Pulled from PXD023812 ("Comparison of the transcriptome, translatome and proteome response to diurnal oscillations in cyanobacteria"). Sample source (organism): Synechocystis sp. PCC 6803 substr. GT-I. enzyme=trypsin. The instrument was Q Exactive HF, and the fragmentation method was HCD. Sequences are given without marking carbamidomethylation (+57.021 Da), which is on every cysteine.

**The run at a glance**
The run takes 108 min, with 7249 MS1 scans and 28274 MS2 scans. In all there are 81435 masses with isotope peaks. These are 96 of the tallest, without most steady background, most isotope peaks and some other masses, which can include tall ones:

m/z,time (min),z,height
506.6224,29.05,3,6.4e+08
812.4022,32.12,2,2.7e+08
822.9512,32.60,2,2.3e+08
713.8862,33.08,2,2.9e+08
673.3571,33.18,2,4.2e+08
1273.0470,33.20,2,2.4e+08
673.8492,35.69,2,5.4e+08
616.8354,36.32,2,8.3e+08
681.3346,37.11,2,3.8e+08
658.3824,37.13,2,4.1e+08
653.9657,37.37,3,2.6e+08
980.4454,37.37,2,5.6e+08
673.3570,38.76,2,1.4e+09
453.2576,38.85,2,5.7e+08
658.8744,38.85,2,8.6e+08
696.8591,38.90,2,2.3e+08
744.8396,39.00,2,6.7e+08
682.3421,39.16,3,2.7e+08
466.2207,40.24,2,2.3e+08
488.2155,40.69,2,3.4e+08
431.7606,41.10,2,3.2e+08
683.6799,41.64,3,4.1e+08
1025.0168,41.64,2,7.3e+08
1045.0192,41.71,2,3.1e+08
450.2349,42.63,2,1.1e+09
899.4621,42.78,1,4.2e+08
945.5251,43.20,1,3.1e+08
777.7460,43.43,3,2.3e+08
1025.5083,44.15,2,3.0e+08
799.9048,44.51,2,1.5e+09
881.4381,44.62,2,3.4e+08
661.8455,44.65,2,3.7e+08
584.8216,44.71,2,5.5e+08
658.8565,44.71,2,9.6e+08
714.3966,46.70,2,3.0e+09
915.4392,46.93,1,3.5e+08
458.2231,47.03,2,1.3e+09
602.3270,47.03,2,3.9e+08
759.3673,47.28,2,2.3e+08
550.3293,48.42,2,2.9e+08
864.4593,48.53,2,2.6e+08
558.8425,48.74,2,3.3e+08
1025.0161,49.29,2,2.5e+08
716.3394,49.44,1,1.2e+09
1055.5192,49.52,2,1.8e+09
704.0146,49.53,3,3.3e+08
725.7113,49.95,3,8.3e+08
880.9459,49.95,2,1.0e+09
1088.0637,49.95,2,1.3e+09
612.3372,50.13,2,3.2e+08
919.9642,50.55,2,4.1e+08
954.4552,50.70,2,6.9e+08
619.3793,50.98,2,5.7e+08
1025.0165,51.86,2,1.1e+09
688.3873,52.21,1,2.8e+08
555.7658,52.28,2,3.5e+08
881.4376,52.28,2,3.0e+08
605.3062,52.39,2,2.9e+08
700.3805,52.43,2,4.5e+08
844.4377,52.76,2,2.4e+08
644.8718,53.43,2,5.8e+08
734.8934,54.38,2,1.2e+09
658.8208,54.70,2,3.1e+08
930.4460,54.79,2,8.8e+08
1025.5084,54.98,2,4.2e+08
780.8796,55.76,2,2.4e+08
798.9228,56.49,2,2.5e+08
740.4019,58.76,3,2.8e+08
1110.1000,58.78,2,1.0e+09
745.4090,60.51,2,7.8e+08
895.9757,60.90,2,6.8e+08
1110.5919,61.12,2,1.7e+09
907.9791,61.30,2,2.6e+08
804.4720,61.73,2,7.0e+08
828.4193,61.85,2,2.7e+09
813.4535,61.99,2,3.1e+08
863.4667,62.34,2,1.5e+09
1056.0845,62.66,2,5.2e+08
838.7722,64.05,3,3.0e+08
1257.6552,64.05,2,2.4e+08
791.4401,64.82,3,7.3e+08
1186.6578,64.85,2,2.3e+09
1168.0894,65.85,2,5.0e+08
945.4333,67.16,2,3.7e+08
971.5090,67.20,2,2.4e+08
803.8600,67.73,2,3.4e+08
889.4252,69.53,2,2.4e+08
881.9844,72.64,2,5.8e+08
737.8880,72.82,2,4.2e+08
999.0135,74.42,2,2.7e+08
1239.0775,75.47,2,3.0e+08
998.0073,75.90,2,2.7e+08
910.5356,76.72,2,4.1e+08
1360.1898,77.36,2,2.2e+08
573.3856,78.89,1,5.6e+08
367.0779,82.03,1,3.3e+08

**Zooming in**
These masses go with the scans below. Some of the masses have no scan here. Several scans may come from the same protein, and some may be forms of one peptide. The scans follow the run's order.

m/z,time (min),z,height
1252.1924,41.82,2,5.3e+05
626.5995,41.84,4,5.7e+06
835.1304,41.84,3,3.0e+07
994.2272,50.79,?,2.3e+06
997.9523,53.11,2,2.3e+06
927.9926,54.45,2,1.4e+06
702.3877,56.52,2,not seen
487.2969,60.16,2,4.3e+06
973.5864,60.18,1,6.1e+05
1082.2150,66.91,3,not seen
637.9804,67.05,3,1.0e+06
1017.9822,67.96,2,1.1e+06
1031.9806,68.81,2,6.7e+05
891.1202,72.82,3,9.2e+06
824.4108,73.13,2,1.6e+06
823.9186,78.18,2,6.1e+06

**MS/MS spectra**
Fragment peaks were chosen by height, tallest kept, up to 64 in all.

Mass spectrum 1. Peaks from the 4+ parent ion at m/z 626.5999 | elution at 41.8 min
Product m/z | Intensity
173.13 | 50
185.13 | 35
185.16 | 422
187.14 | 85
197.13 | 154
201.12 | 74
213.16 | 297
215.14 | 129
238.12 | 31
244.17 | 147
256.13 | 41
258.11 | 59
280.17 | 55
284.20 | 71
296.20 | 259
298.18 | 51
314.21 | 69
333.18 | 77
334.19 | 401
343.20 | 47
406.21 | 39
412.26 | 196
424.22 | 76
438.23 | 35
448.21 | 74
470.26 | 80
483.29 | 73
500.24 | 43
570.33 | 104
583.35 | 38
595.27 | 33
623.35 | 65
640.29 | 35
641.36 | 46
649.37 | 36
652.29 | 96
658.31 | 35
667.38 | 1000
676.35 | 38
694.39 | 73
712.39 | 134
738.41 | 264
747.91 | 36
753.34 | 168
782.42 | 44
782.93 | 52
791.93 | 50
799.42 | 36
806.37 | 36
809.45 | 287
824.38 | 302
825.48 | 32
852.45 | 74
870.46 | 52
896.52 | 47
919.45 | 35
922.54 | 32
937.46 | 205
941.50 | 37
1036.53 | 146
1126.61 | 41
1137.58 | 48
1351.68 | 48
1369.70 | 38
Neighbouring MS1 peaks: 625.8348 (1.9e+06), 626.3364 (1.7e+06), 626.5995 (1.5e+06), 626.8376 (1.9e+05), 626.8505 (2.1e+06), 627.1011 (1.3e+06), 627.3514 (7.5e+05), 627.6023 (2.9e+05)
What each peak is: int VT-28 = 173.13, int IA = 185.13, a2 = 185.16, int PV = 197.13, int VT = 201.12, b2 = 213.16, int APS-18 = 238.12, y2 = 244.17, int APS = 256.13, int AAD = 258.11, b3 = 284.20, y3-17 = 298.18, y7^2 = 334.19, int ASIA = 343.20, y4 = 412.26, int PSAPA = 424.22, b5 = 470.26, y5 = 483.29, y6 = 570.33, b6 = 583.35, y7-18 = 649.37, y7 = 667.38, b7 = 712.39, y8 = 738.41, b16^2 = 747.91, b17-18^2 = 782.42, b17-18^2 iso1 = 782.93, b8 = 799.42, y9 = 809.45, b9-18 = 852.45, b9 = 870.46, y10 = 922.54, b10 = 941.50, b12 = 1126.61
Best hit: IVAADIESAAGKPVTASIAAPSAPAPK 99%
From: Dihydrolipoamide acetyltransferase component of pyruvate dehydrogenase complex (odhB, P74510)

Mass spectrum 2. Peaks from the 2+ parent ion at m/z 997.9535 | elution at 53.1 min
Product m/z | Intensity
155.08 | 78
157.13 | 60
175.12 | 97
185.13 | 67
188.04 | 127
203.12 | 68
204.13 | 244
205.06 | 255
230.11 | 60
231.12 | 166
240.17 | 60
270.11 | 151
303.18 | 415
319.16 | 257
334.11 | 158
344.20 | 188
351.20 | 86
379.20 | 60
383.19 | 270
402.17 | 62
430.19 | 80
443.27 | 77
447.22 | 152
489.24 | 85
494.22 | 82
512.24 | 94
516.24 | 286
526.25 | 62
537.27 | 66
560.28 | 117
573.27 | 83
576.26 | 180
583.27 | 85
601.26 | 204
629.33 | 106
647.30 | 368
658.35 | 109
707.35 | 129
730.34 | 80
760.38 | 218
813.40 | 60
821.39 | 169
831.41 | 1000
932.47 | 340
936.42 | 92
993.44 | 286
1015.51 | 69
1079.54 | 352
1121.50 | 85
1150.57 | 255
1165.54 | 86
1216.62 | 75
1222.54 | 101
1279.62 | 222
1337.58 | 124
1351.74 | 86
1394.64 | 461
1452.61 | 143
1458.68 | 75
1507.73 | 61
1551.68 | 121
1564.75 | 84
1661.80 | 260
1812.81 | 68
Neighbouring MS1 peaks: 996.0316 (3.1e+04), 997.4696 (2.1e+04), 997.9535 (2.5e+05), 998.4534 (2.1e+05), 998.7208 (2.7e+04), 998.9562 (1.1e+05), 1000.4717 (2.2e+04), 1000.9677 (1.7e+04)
What each peak is: int PG = 155.08, int AL-28 = 157.13, int AL = 185.13, y2 = 204.13, b2 = 205.06, b3-64 = 270.11, y3 = 319.16, b3 = 334.11, int PGID = 383.19, y4-17 = 430.19, y4 = 447.22, int PGIDE = 512.24, b6-64 = 537.27, a6 = 573.27, y5 = 576.26, int PGIDEA = 583.27, b6 = 601.26, y6 = 647.30, y7 = 760.38, y9 = 932.47, y10 = 1079.54, y11 = 1150.57, y12 = 1279.62, y13 = 1394.64, y14 = 1507.73, y15 = 1564.75, y16 = 1661.80
Best hit: GM[Oxidation]EPGIDEAFTALAEQN[Deamidated]GK 99%
From: Ferredoxin--NADP reductase (petH, Q55318)

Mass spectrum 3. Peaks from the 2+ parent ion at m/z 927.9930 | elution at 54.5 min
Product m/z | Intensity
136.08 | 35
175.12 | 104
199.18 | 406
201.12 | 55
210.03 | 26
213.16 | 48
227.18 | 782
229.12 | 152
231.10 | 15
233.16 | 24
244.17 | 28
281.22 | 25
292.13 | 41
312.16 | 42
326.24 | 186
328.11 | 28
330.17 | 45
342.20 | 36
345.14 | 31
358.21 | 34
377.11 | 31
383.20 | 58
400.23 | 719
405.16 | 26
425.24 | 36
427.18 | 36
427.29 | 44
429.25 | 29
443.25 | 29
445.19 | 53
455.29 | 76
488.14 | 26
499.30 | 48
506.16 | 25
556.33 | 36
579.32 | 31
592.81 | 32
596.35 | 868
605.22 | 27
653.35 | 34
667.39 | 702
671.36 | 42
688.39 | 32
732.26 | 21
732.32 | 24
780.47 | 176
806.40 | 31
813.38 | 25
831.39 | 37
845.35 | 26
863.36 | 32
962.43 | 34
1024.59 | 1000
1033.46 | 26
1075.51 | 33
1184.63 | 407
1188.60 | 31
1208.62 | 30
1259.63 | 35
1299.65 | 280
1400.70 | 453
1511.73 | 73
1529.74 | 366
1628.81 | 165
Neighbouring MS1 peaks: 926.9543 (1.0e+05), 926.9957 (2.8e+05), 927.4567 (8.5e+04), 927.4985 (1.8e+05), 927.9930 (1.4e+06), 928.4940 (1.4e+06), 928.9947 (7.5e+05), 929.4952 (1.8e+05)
What each peak is: y1 = 175.12, a2 = 199.18, int VE-28 = 201.12, int LV = 213.16, b2 = 227.18, int VE = 229.12, int ET = 231.10, int VET-18 = 312.16, b3 = 326.24, int VET = 330.17, int LVE = 342.20, int PFL = 358.21, int TDC = 377.11, y3-17 = 383.20, y3 = 400.23, int CPF = 405.16, a4 = 427.29, int PFLA = 429.25, int LVET = 443.25, int VETD = 445.19, b4 = 455.29, y4 = 499.30, int ETDC = 506.16, b5 = 556.33, y5-17 = 579.32, y10^2 = 592.81, y5 = 596.35, b6-18 = 653.35, y6 = 667.39, b6 = 671.36, y7 = 780.47, b7-18 = 813.38, b7 = 831.39, y9 = 1024.59, b9 = 1075.51, y10 = 1184.63, b10 = 1188.60, b11 = 1259.63, y11 = 1299.65, y12 = 1400.70, y13-18 = 1511.73, y13 = 1529.74, y14 = 1628.81
Best hit: LLVETDCPFLAPVPQR 99%
From: D-aminoacyl-tRNA deacylase (dtd3, P73335)

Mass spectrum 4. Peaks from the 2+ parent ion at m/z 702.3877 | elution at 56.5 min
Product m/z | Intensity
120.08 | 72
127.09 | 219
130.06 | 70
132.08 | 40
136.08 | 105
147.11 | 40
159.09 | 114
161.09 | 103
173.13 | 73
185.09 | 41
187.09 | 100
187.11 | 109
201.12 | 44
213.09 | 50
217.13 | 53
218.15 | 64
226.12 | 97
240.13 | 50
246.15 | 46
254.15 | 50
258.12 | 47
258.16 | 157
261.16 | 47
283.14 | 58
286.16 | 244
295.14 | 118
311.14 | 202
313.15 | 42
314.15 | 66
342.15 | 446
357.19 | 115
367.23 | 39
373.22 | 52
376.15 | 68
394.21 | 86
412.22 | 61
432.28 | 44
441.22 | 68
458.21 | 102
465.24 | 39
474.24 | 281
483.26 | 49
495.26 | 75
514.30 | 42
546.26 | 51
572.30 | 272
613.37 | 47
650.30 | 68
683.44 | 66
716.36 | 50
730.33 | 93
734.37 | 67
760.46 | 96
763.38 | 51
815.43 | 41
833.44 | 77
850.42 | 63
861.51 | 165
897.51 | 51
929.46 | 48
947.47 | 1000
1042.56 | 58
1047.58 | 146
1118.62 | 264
What each peak is: y1 = 147.11, imm. W = 159.09, y2-17 = 201.12, y2 = 218.15, a2 = 258.16, b2 = 286.16, b3 = 357.19, y4 = 432.28, y7 = 760.46, y8 = 861.51, y9 = 1047.58, y10 = 1118.62
Best hit: VWAWTSLQTLAK 99%
From: Slr1579 protein (slr1579, P74611)

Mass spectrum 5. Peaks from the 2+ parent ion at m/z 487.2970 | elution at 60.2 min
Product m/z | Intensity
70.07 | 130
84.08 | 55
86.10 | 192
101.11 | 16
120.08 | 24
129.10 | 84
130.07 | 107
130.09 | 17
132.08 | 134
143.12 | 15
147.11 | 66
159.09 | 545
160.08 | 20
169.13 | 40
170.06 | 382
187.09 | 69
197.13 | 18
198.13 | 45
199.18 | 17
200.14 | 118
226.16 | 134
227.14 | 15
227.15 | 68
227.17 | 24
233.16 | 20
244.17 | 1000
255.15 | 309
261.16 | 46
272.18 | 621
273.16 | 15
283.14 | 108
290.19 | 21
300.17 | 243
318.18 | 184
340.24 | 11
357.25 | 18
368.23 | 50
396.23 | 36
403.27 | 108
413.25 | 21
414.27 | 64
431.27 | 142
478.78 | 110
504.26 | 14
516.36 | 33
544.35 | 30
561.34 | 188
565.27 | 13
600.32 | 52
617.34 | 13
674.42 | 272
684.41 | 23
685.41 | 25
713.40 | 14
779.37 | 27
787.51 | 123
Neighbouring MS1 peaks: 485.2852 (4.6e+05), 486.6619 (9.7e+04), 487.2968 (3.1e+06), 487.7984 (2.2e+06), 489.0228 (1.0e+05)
What each peak is: imm. P = 70.07, imm. K-17 = 84.08, imm. L/I = 86.10, imm. K = 101.11, imm. F = 120.08, y1-18 = 129.10, y1-17 = 130.09, y1 = 147.11, imm. W = 159.09, int LI-28 = 199.18, y2-18 = 226.16, y2-17 = 227.14, int LI = 227.17, int IF-28 = 233.16, y2 = 244.17, int IF = 261.16, a2 = 272.18, b2 = 300.17, int IFG = 318.18, y3 = 357.25, b3 = 413.25, y4 = 414.27, int LIFG = 431.27, p-17^2 = 478.78, y5 = 561.34, b5 = 617.34, y6 = 674.42, y7 = 787.51
Best hit: WLIFGIPK 99%
From: Ferredoxin--NADP reductase (petH, Q55318)

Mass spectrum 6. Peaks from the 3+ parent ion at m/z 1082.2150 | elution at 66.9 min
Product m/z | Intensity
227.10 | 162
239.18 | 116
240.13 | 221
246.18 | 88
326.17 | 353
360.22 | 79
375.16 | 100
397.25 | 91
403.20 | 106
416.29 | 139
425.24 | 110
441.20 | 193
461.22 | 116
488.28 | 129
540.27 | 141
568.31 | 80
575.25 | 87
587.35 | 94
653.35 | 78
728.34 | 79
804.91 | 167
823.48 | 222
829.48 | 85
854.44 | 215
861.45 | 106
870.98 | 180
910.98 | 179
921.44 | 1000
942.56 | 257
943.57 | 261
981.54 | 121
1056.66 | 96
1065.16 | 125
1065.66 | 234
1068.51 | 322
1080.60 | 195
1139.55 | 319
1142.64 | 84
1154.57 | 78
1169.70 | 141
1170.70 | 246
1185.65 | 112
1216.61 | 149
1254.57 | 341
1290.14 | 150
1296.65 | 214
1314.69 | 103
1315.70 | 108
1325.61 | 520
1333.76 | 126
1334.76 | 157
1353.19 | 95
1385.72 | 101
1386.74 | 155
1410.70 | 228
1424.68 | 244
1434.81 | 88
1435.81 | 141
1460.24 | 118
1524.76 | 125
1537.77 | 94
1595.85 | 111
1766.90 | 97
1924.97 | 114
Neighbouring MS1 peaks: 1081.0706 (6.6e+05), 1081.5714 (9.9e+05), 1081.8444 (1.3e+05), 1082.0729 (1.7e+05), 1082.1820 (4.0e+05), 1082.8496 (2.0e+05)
What each peak is: int PE = 227.10, b3 = 326.17, a4 = 397.25, b4 = 425.24, int PEVD = 441.20, y8^2 = 461.22, b5 = 540.27, b6 = 653.35, b16^2 = 854.44, b17^2 = 910.98, y8 = 921.44, y9 = 1068.51, b10 = 1080.60, y10 = 1139.55, y11 = 1254.57, y24^2 = 1296.65, y12 = 1325.61, y25^2 = 1353.19, y26^2 = 1410.70, y13 = 1424.68, y27^2 = 1460.24, y28^2 = 1524.76, y14 = 1537.77
Best hit: VPEVDISALRPGQMVDIVADAFPNETFTGR 90%
From: Slr1207 protein (slr1207, P73357)

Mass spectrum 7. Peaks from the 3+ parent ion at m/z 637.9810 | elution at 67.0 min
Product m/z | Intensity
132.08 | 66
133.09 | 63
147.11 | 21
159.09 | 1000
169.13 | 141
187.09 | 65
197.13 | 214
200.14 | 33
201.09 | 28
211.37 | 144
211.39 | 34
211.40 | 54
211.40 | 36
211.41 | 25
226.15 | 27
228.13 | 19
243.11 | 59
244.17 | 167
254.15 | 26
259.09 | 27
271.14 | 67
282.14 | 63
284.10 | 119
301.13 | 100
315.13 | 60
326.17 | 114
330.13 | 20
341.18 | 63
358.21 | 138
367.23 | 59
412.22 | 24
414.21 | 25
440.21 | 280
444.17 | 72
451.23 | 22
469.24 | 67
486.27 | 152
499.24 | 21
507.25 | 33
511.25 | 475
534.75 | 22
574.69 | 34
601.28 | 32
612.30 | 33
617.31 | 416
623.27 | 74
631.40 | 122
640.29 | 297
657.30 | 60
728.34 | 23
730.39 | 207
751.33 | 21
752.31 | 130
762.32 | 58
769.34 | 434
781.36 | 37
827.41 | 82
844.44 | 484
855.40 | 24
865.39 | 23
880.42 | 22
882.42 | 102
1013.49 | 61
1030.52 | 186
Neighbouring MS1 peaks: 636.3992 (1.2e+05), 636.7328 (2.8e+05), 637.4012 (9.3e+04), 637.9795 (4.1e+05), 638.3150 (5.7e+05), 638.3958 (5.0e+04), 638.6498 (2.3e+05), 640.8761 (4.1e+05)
What each peak is: y1 = 147.11, imm. W = 159.09, a2 = 169.13, b2 = 197.13, int NL-28 = 200.14, int AE = 201.09, y2-18 = 226.15, int NL = 228.13, int QN = 243.11, y2 = 244.17, int EE = 259.09, int WN = 301.13, int AEN = 315.13, b3 = 326.17, int AEE = 330.13, y3-17 = 341.18, y3 = 358.21, a4 = 412.22, y7-17^2 = 414.21, b4 = 440.21, int ENAE = 444.17, y4-17 = 469.24, y4 = 486.27, y8-17^2 = 507.25, b5 = 511.25, a6 = 612.30, y5 = 617.31, b6-17 = 623.27, b6 = 640.29, y6 = 730.39, b7-18 = 751.33, b7-17 = 752.31, b7 = 769.34, y7-17 = 827.41, y7 = 844.44, b8-17 = 865.39, b8 = 882.42, y8-17 = 1013.49, y8 = 1030.52
Best hit: [Delta:H(2)C(2)]-VAENAEELWNLMQNPK 90%
From: Ferredoxin--NADP reductase (petH, Q55318)

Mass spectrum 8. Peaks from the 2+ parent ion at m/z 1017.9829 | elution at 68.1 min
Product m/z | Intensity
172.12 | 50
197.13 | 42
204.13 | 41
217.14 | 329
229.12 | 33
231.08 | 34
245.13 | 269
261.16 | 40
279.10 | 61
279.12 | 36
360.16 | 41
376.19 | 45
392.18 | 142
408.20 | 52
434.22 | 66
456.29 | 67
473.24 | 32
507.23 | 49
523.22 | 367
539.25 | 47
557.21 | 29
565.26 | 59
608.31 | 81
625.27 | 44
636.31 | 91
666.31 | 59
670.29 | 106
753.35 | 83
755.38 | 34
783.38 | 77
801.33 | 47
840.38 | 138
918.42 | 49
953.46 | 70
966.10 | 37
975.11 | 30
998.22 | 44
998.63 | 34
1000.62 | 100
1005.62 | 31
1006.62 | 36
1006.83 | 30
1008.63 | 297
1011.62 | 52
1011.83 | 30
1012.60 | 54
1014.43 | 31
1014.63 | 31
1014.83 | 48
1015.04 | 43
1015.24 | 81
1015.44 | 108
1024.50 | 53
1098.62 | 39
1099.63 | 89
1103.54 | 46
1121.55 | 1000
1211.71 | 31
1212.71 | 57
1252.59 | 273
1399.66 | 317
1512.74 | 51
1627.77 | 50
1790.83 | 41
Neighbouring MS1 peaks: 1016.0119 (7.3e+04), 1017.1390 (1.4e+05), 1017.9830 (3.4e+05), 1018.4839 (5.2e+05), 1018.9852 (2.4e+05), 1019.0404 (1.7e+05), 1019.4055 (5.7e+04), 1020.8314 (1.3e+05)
What each peak is: y2 = 204.13, a2 = 217.14, int DI = 229.12, b2 = 245.13, int IF = 261.16, int YD = 279.10, int FM = 279.12, int DIF = 376.19, int IYD = 392.18, b3 = 408.20, y4 = 434.22, int DIFM = 507.23, b4 = 523.22, int YDIF = 539.25, y5 = 565.26, a5 = 608.31, b5 = 636.31, y6 = 666.31, y7 = 753.35, a6 = 755.38, b6 = 783.38, y8 = 840.38, y9 = 953.46, y10 = 1024.50, y11-18 = 1103.54, y11 = 1121.55, y12 = 1252.59, y13 = 1399.66, y14 = 1512.74, y15 = 1627.77, y16 = 1790.83
Best hit: MIYDIFMPALSSTMTEGK 99%
From: Dihydrolipoamide acetyltransferase component of pyruvate dehydrogenase complex (odhB, P74510)

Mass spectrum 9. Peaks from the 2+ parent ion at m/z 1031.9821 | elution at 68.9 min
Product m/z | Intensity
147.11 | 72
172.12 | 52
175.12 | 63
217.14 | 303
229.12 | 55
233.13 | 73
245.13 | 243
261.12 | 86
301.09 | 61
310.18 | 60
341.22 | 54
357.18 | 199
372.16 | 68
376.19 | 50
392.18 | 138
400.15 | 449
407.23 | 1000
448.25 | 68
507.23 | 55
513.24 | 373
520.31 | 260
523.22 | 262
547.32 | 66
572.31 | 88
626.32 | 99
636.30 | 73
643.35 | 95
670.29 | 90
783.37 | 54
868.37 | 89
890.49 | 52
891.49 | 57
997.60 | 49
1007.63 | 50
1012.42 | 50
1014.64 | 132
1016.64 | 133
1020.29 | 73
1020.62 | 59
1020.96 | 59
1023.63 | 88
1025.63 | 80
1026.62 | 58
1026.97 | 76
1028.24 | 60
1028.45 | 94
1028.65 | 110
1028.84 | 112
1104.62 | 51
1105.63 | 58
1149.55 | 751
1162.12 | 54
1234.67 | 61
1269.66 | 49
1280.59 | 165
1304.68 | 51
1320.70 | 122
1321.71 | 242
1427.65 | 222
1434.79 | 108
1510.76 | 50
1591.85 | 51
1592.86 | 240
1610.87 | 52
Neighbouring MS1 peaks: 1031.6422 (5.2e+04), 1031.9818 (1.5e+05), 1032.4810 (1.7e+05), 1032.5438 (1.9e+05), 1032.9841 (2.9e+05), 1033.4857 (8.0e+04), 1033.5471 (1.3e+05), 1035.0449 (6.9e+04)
What each peak is: y1 = 147.11, a2 = 217.14, b2 = 245.13, int DIF = 376.19, int IYD = 392.18, int DIFM = 507.23, b4 = 523.22, b5 = 636.30, b6 = 783.37, y8 = 868.37, y11 = 1149.55, y12 = 1280.59, y13 = 1427.65
Best hit: MIYDIFMPALSS[Formyl]TMTEGK 10%; else MIYDIFMPALS[Formyl]STMTEGK 10%; else MIYDIFMPALSST[Formyl]MTEGK 5%; else MIYDIFMPALSSTMT[Formyl]EGK 5%; else something else 70%
The site of the modification is ambiguous.
From: Dihydrolipoamide acetyltransferase component of pyruvate dehydrogenase complex (odhB, P74510), if the peptide is right

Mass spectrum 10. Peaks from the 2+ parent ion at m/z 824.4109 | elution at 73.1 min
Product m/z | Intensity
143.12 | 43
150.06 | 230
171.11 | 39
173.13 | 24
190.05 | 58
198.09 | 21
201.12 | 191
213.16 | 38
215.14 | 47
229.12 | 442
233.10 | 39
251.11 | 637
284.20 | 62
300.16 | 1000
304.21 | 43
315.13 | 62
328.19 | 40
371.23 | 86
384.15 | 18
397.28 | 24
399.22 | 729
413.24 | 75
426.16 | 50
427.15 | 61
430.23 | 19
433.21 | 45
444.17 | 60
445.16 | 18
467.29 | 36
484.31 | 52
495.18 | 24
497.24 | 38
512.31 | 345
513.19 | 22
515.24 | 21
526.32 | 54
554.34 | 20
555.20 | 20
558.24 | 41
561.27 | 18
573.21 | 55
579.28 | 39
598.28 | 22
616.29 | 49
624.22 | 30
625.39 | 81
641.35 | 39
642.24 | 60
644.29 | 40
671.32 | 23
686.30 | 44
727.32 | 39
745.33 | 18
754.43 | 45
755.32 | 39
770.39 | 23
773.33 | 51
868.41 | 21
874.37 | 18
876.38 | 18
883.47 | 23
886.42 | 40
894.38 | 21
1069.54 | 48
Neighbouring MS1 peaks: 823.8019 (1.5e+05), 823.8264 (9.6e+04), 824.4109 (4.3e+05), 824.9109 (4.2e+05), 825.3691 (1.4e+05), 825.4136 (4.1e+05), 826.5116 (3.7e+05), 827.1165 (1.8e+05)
What each peak is: int AV-28 = 143.12, y1 = 150.06, int AV = 171.11, a2 = 201.12, int VI = 213.16, int LT = 215.14, b2 = 229.12, y2-18 = 233.10, y2 = 251.11, int LAV = 284.20, b3 = 300.16, int N[Deamidated]AQ = 315.13, a4 = 371.23, int LAVI = 397.28, b4 = 399.22, int QSLT = 430.23, y4-18 = 433.21, int EN[Deamidated]AQ = 444.17, int EEN[Deamidated]A = 445.16, a5 = 484.31, b5 = 512.31, y5-18 = 561.27, y5 = 579.28, b6 = 625.39, b7 = 754.43, y8-18 = 876.38, b8 = 883.47, y8 = 894.38, b10 = 1069.54
Best hit: DLAVIIEEN[Deamidated]AQSLTM 98%
From: Dihydrolipoamide acetyltransferase component of pyruvate dehydrogenase complex (odhB, P74510)

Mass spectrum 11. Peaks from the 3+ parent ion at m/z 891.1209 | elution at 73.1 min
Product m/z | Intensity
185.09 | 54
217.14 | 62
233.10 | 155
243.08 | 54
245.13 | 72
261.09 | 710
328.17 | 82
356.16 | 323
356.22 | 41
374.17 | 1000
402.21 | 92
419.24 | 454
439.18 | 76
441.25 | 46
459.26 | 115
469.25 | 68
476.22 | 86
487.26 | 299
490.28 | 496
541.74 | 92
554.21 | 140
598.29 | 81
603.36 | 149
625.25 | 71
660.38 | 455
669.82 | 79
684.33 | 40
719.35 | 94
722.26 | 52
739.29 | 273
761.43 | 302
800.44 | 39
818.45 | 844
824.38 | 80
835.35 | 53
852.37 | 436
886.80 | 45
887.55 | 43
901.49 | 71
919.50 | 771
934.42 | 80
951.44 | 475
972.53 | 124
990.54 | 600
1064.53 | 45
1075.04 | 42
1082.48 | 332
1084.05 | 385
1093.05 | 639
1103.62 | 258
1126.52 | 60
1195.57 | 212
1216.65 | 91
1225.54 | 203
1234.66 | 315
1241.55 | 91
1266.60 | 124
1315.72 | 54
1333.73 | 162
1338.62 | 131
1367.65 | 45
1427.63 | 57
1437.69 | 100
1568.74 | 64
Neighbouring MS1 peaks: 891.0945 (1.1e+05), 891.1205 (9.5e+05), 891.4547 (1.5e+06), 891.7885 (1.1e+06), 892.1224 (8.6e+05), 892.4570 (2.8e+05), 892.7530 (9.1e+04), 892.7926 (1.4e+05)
What each peak is: int ML-28 = 217.14, a2 = 233.10, b2-18 = 243.08, int ML = 245.13, b2 = 261.09, b3-18 = 356.16, b3 = 374.17, y3-17 = 402.21, y3 = 419.24, int PPDE = 439.18, a4 = 459.26, b4-18 = 469.25, b4 = 487.26, y4 = 490.28, int PPDED = 554.21, y5 = 603.36, int PPDEDA = 625.25, y6 = 660.38, y7 = 761.43, y8-18 = 800.44, y8 = 818.45, y9-18 = 901.49, y9 = 919.50, y10-18 = 972.53, y10 = 990.54, y21-18^2 = 1084.05, y21^2 = 1093.05, y11 = 1103.62, y12-18 = 1216.65, b11 = 1225.54, y12 = 1234.66, y13-18 = 1315.72, y13 = 1333.73, b12 = 1338.62, b13 = 1437.69, b14 = 1568.74
Best hit: EMLLPPDEDANIVMLATGTGIAPFR 99%
From: Ferredoxin--NADP reductase (petH, Q55318)

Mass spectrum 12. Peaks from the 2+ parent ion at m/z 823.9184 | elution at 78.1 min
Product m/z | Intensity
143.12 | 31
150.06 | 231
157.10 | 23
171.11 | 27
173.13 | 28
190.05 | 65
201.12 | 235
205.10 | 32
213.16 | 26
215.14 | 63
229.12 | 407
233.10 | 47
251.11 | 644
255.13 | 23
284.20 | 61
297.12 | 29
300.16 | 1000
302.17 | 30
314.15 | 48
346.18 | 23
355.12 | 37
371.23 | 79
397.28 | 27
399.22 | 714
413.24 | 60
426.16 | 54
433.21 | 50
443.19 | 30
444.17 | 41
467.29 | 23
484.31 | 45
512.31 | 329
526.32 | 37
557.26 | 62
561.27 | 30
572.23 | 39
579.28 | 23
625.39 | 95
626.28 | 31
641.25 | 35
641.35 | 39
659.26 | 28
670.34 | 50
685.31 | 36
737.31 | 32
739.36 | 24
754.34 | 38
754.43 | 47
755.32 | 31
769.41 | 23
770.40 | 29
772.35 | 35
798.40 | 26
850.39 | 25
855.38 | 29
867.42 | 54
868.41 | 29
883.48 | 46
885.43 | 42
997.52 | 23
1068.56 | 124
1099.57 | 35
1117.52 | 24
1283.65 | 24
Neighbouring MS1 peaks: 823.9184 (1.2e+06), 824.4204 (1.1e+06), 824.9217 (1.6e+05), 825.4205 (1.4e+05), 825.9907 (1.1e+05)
Relative to scan 10, this peptide measures about 0.98 Da lighter. The peaks in common include that scan's b4, b5, b6, b7, b8, y1, y2 and y5. Shifted by that mass: that scan's b10 to 1068.56.
What each peak is: int AV-28 = 143.12, y1 = 150.06, int AV = 171.11, a2 = 201.12, int VI = 213.16, int LT = 215.14, b2 = 229.12, y2-18 = 233.10, y2 = 251.11, int LAV = 284.20, b3 = 300.16, int SLT = 302.17, int NAQ = 314.15, y3-18 = 346.18, a4 = 371.23, int LAVI = 397.28, b4 = 399.22, y4-18 = 433.21, int ENAQ = 443.19, int EENA = 444.17, a5 = 484.31, b5 = 512.31, y5-18 = 561.27, y5 = 579.28, b6 = 625.39, b7 = 754.43, b8 = 883.48, b9 = 997.52, b10 = 1068.56, y10-18 = 1117.52, b12 = 1283.65
Best hit: DLAVIIEENAQSLTM 99%
From: Dihydrolipoamide acetyltransferase component of pyruvate dehydrogenase complex (odhB, P74510)

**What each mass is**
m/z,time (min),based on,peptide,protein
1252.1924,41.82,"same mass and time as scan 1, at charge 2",IVAADIESAAGKPVTASIAAPSAPAPK,odhB
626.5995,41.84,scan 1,IVAADIESAAGKPVTASIAAPSAPAPK,odhB
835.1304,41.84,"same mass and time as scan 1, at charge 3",IVAADIESAAGKPVTASIAAPSAPAPK,odhB
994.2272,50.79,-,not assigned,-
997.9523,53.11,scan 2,GM[Oxidation]EPGIDEAFTALAEQN[Deamidated]GK,petH
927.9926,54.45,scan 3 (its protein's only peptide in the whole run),LLVETDCPFLAPVPQR,dtd3 (rests on one peptide)
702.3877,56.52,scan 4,VWAWTSLQTLAK,Slr1579 protein (P74611)
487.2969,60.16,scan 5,WLIFGIPK,petH
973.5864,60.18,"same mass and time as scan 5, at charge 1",WLIFGIPK,petH
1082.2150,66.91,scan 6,VPEVDISALRPGQMVDIVADAFPNETFTGR,Slr1207 protein (P73357)
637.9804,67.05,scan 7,[Delta:H(2)C(2)]-VAENAEELWNLMQNPK,petH
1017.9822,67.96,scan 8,MIYDIFMPALSSTMTEGK,odhB
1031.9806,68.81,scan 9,MIYDIFMPALSS[Formyl]TMTEGK (only a guess),"odhB, if the peptide is right"
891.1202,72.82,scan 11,EMLLPPDEDANIVMLATGTGIAPFR,petH
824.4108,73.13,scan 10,DLAVIIEEN[Deamidated]AQSLTM,odhB
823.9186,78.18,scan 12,DLAVIIEENAQSLTM,odhB

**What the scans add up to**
- Scans 1, 8, 10 and 12: 3 peptides of Dihydrolipoamide acetyltransferase component of pyruvate dehydrogenase complex (odhB, P74510). These scans cover residues 1-18, 167-193 and 419-433 of its 433 residues. Scan 9 may belong here too.
- Scans 2, 5, 7 and 11: 4 peptides of Ferredoxin--NADP reductase (petH, Q55318). These scans cover residues 253-277, 298-305, 350-365 and 375-393 of its 413 residues.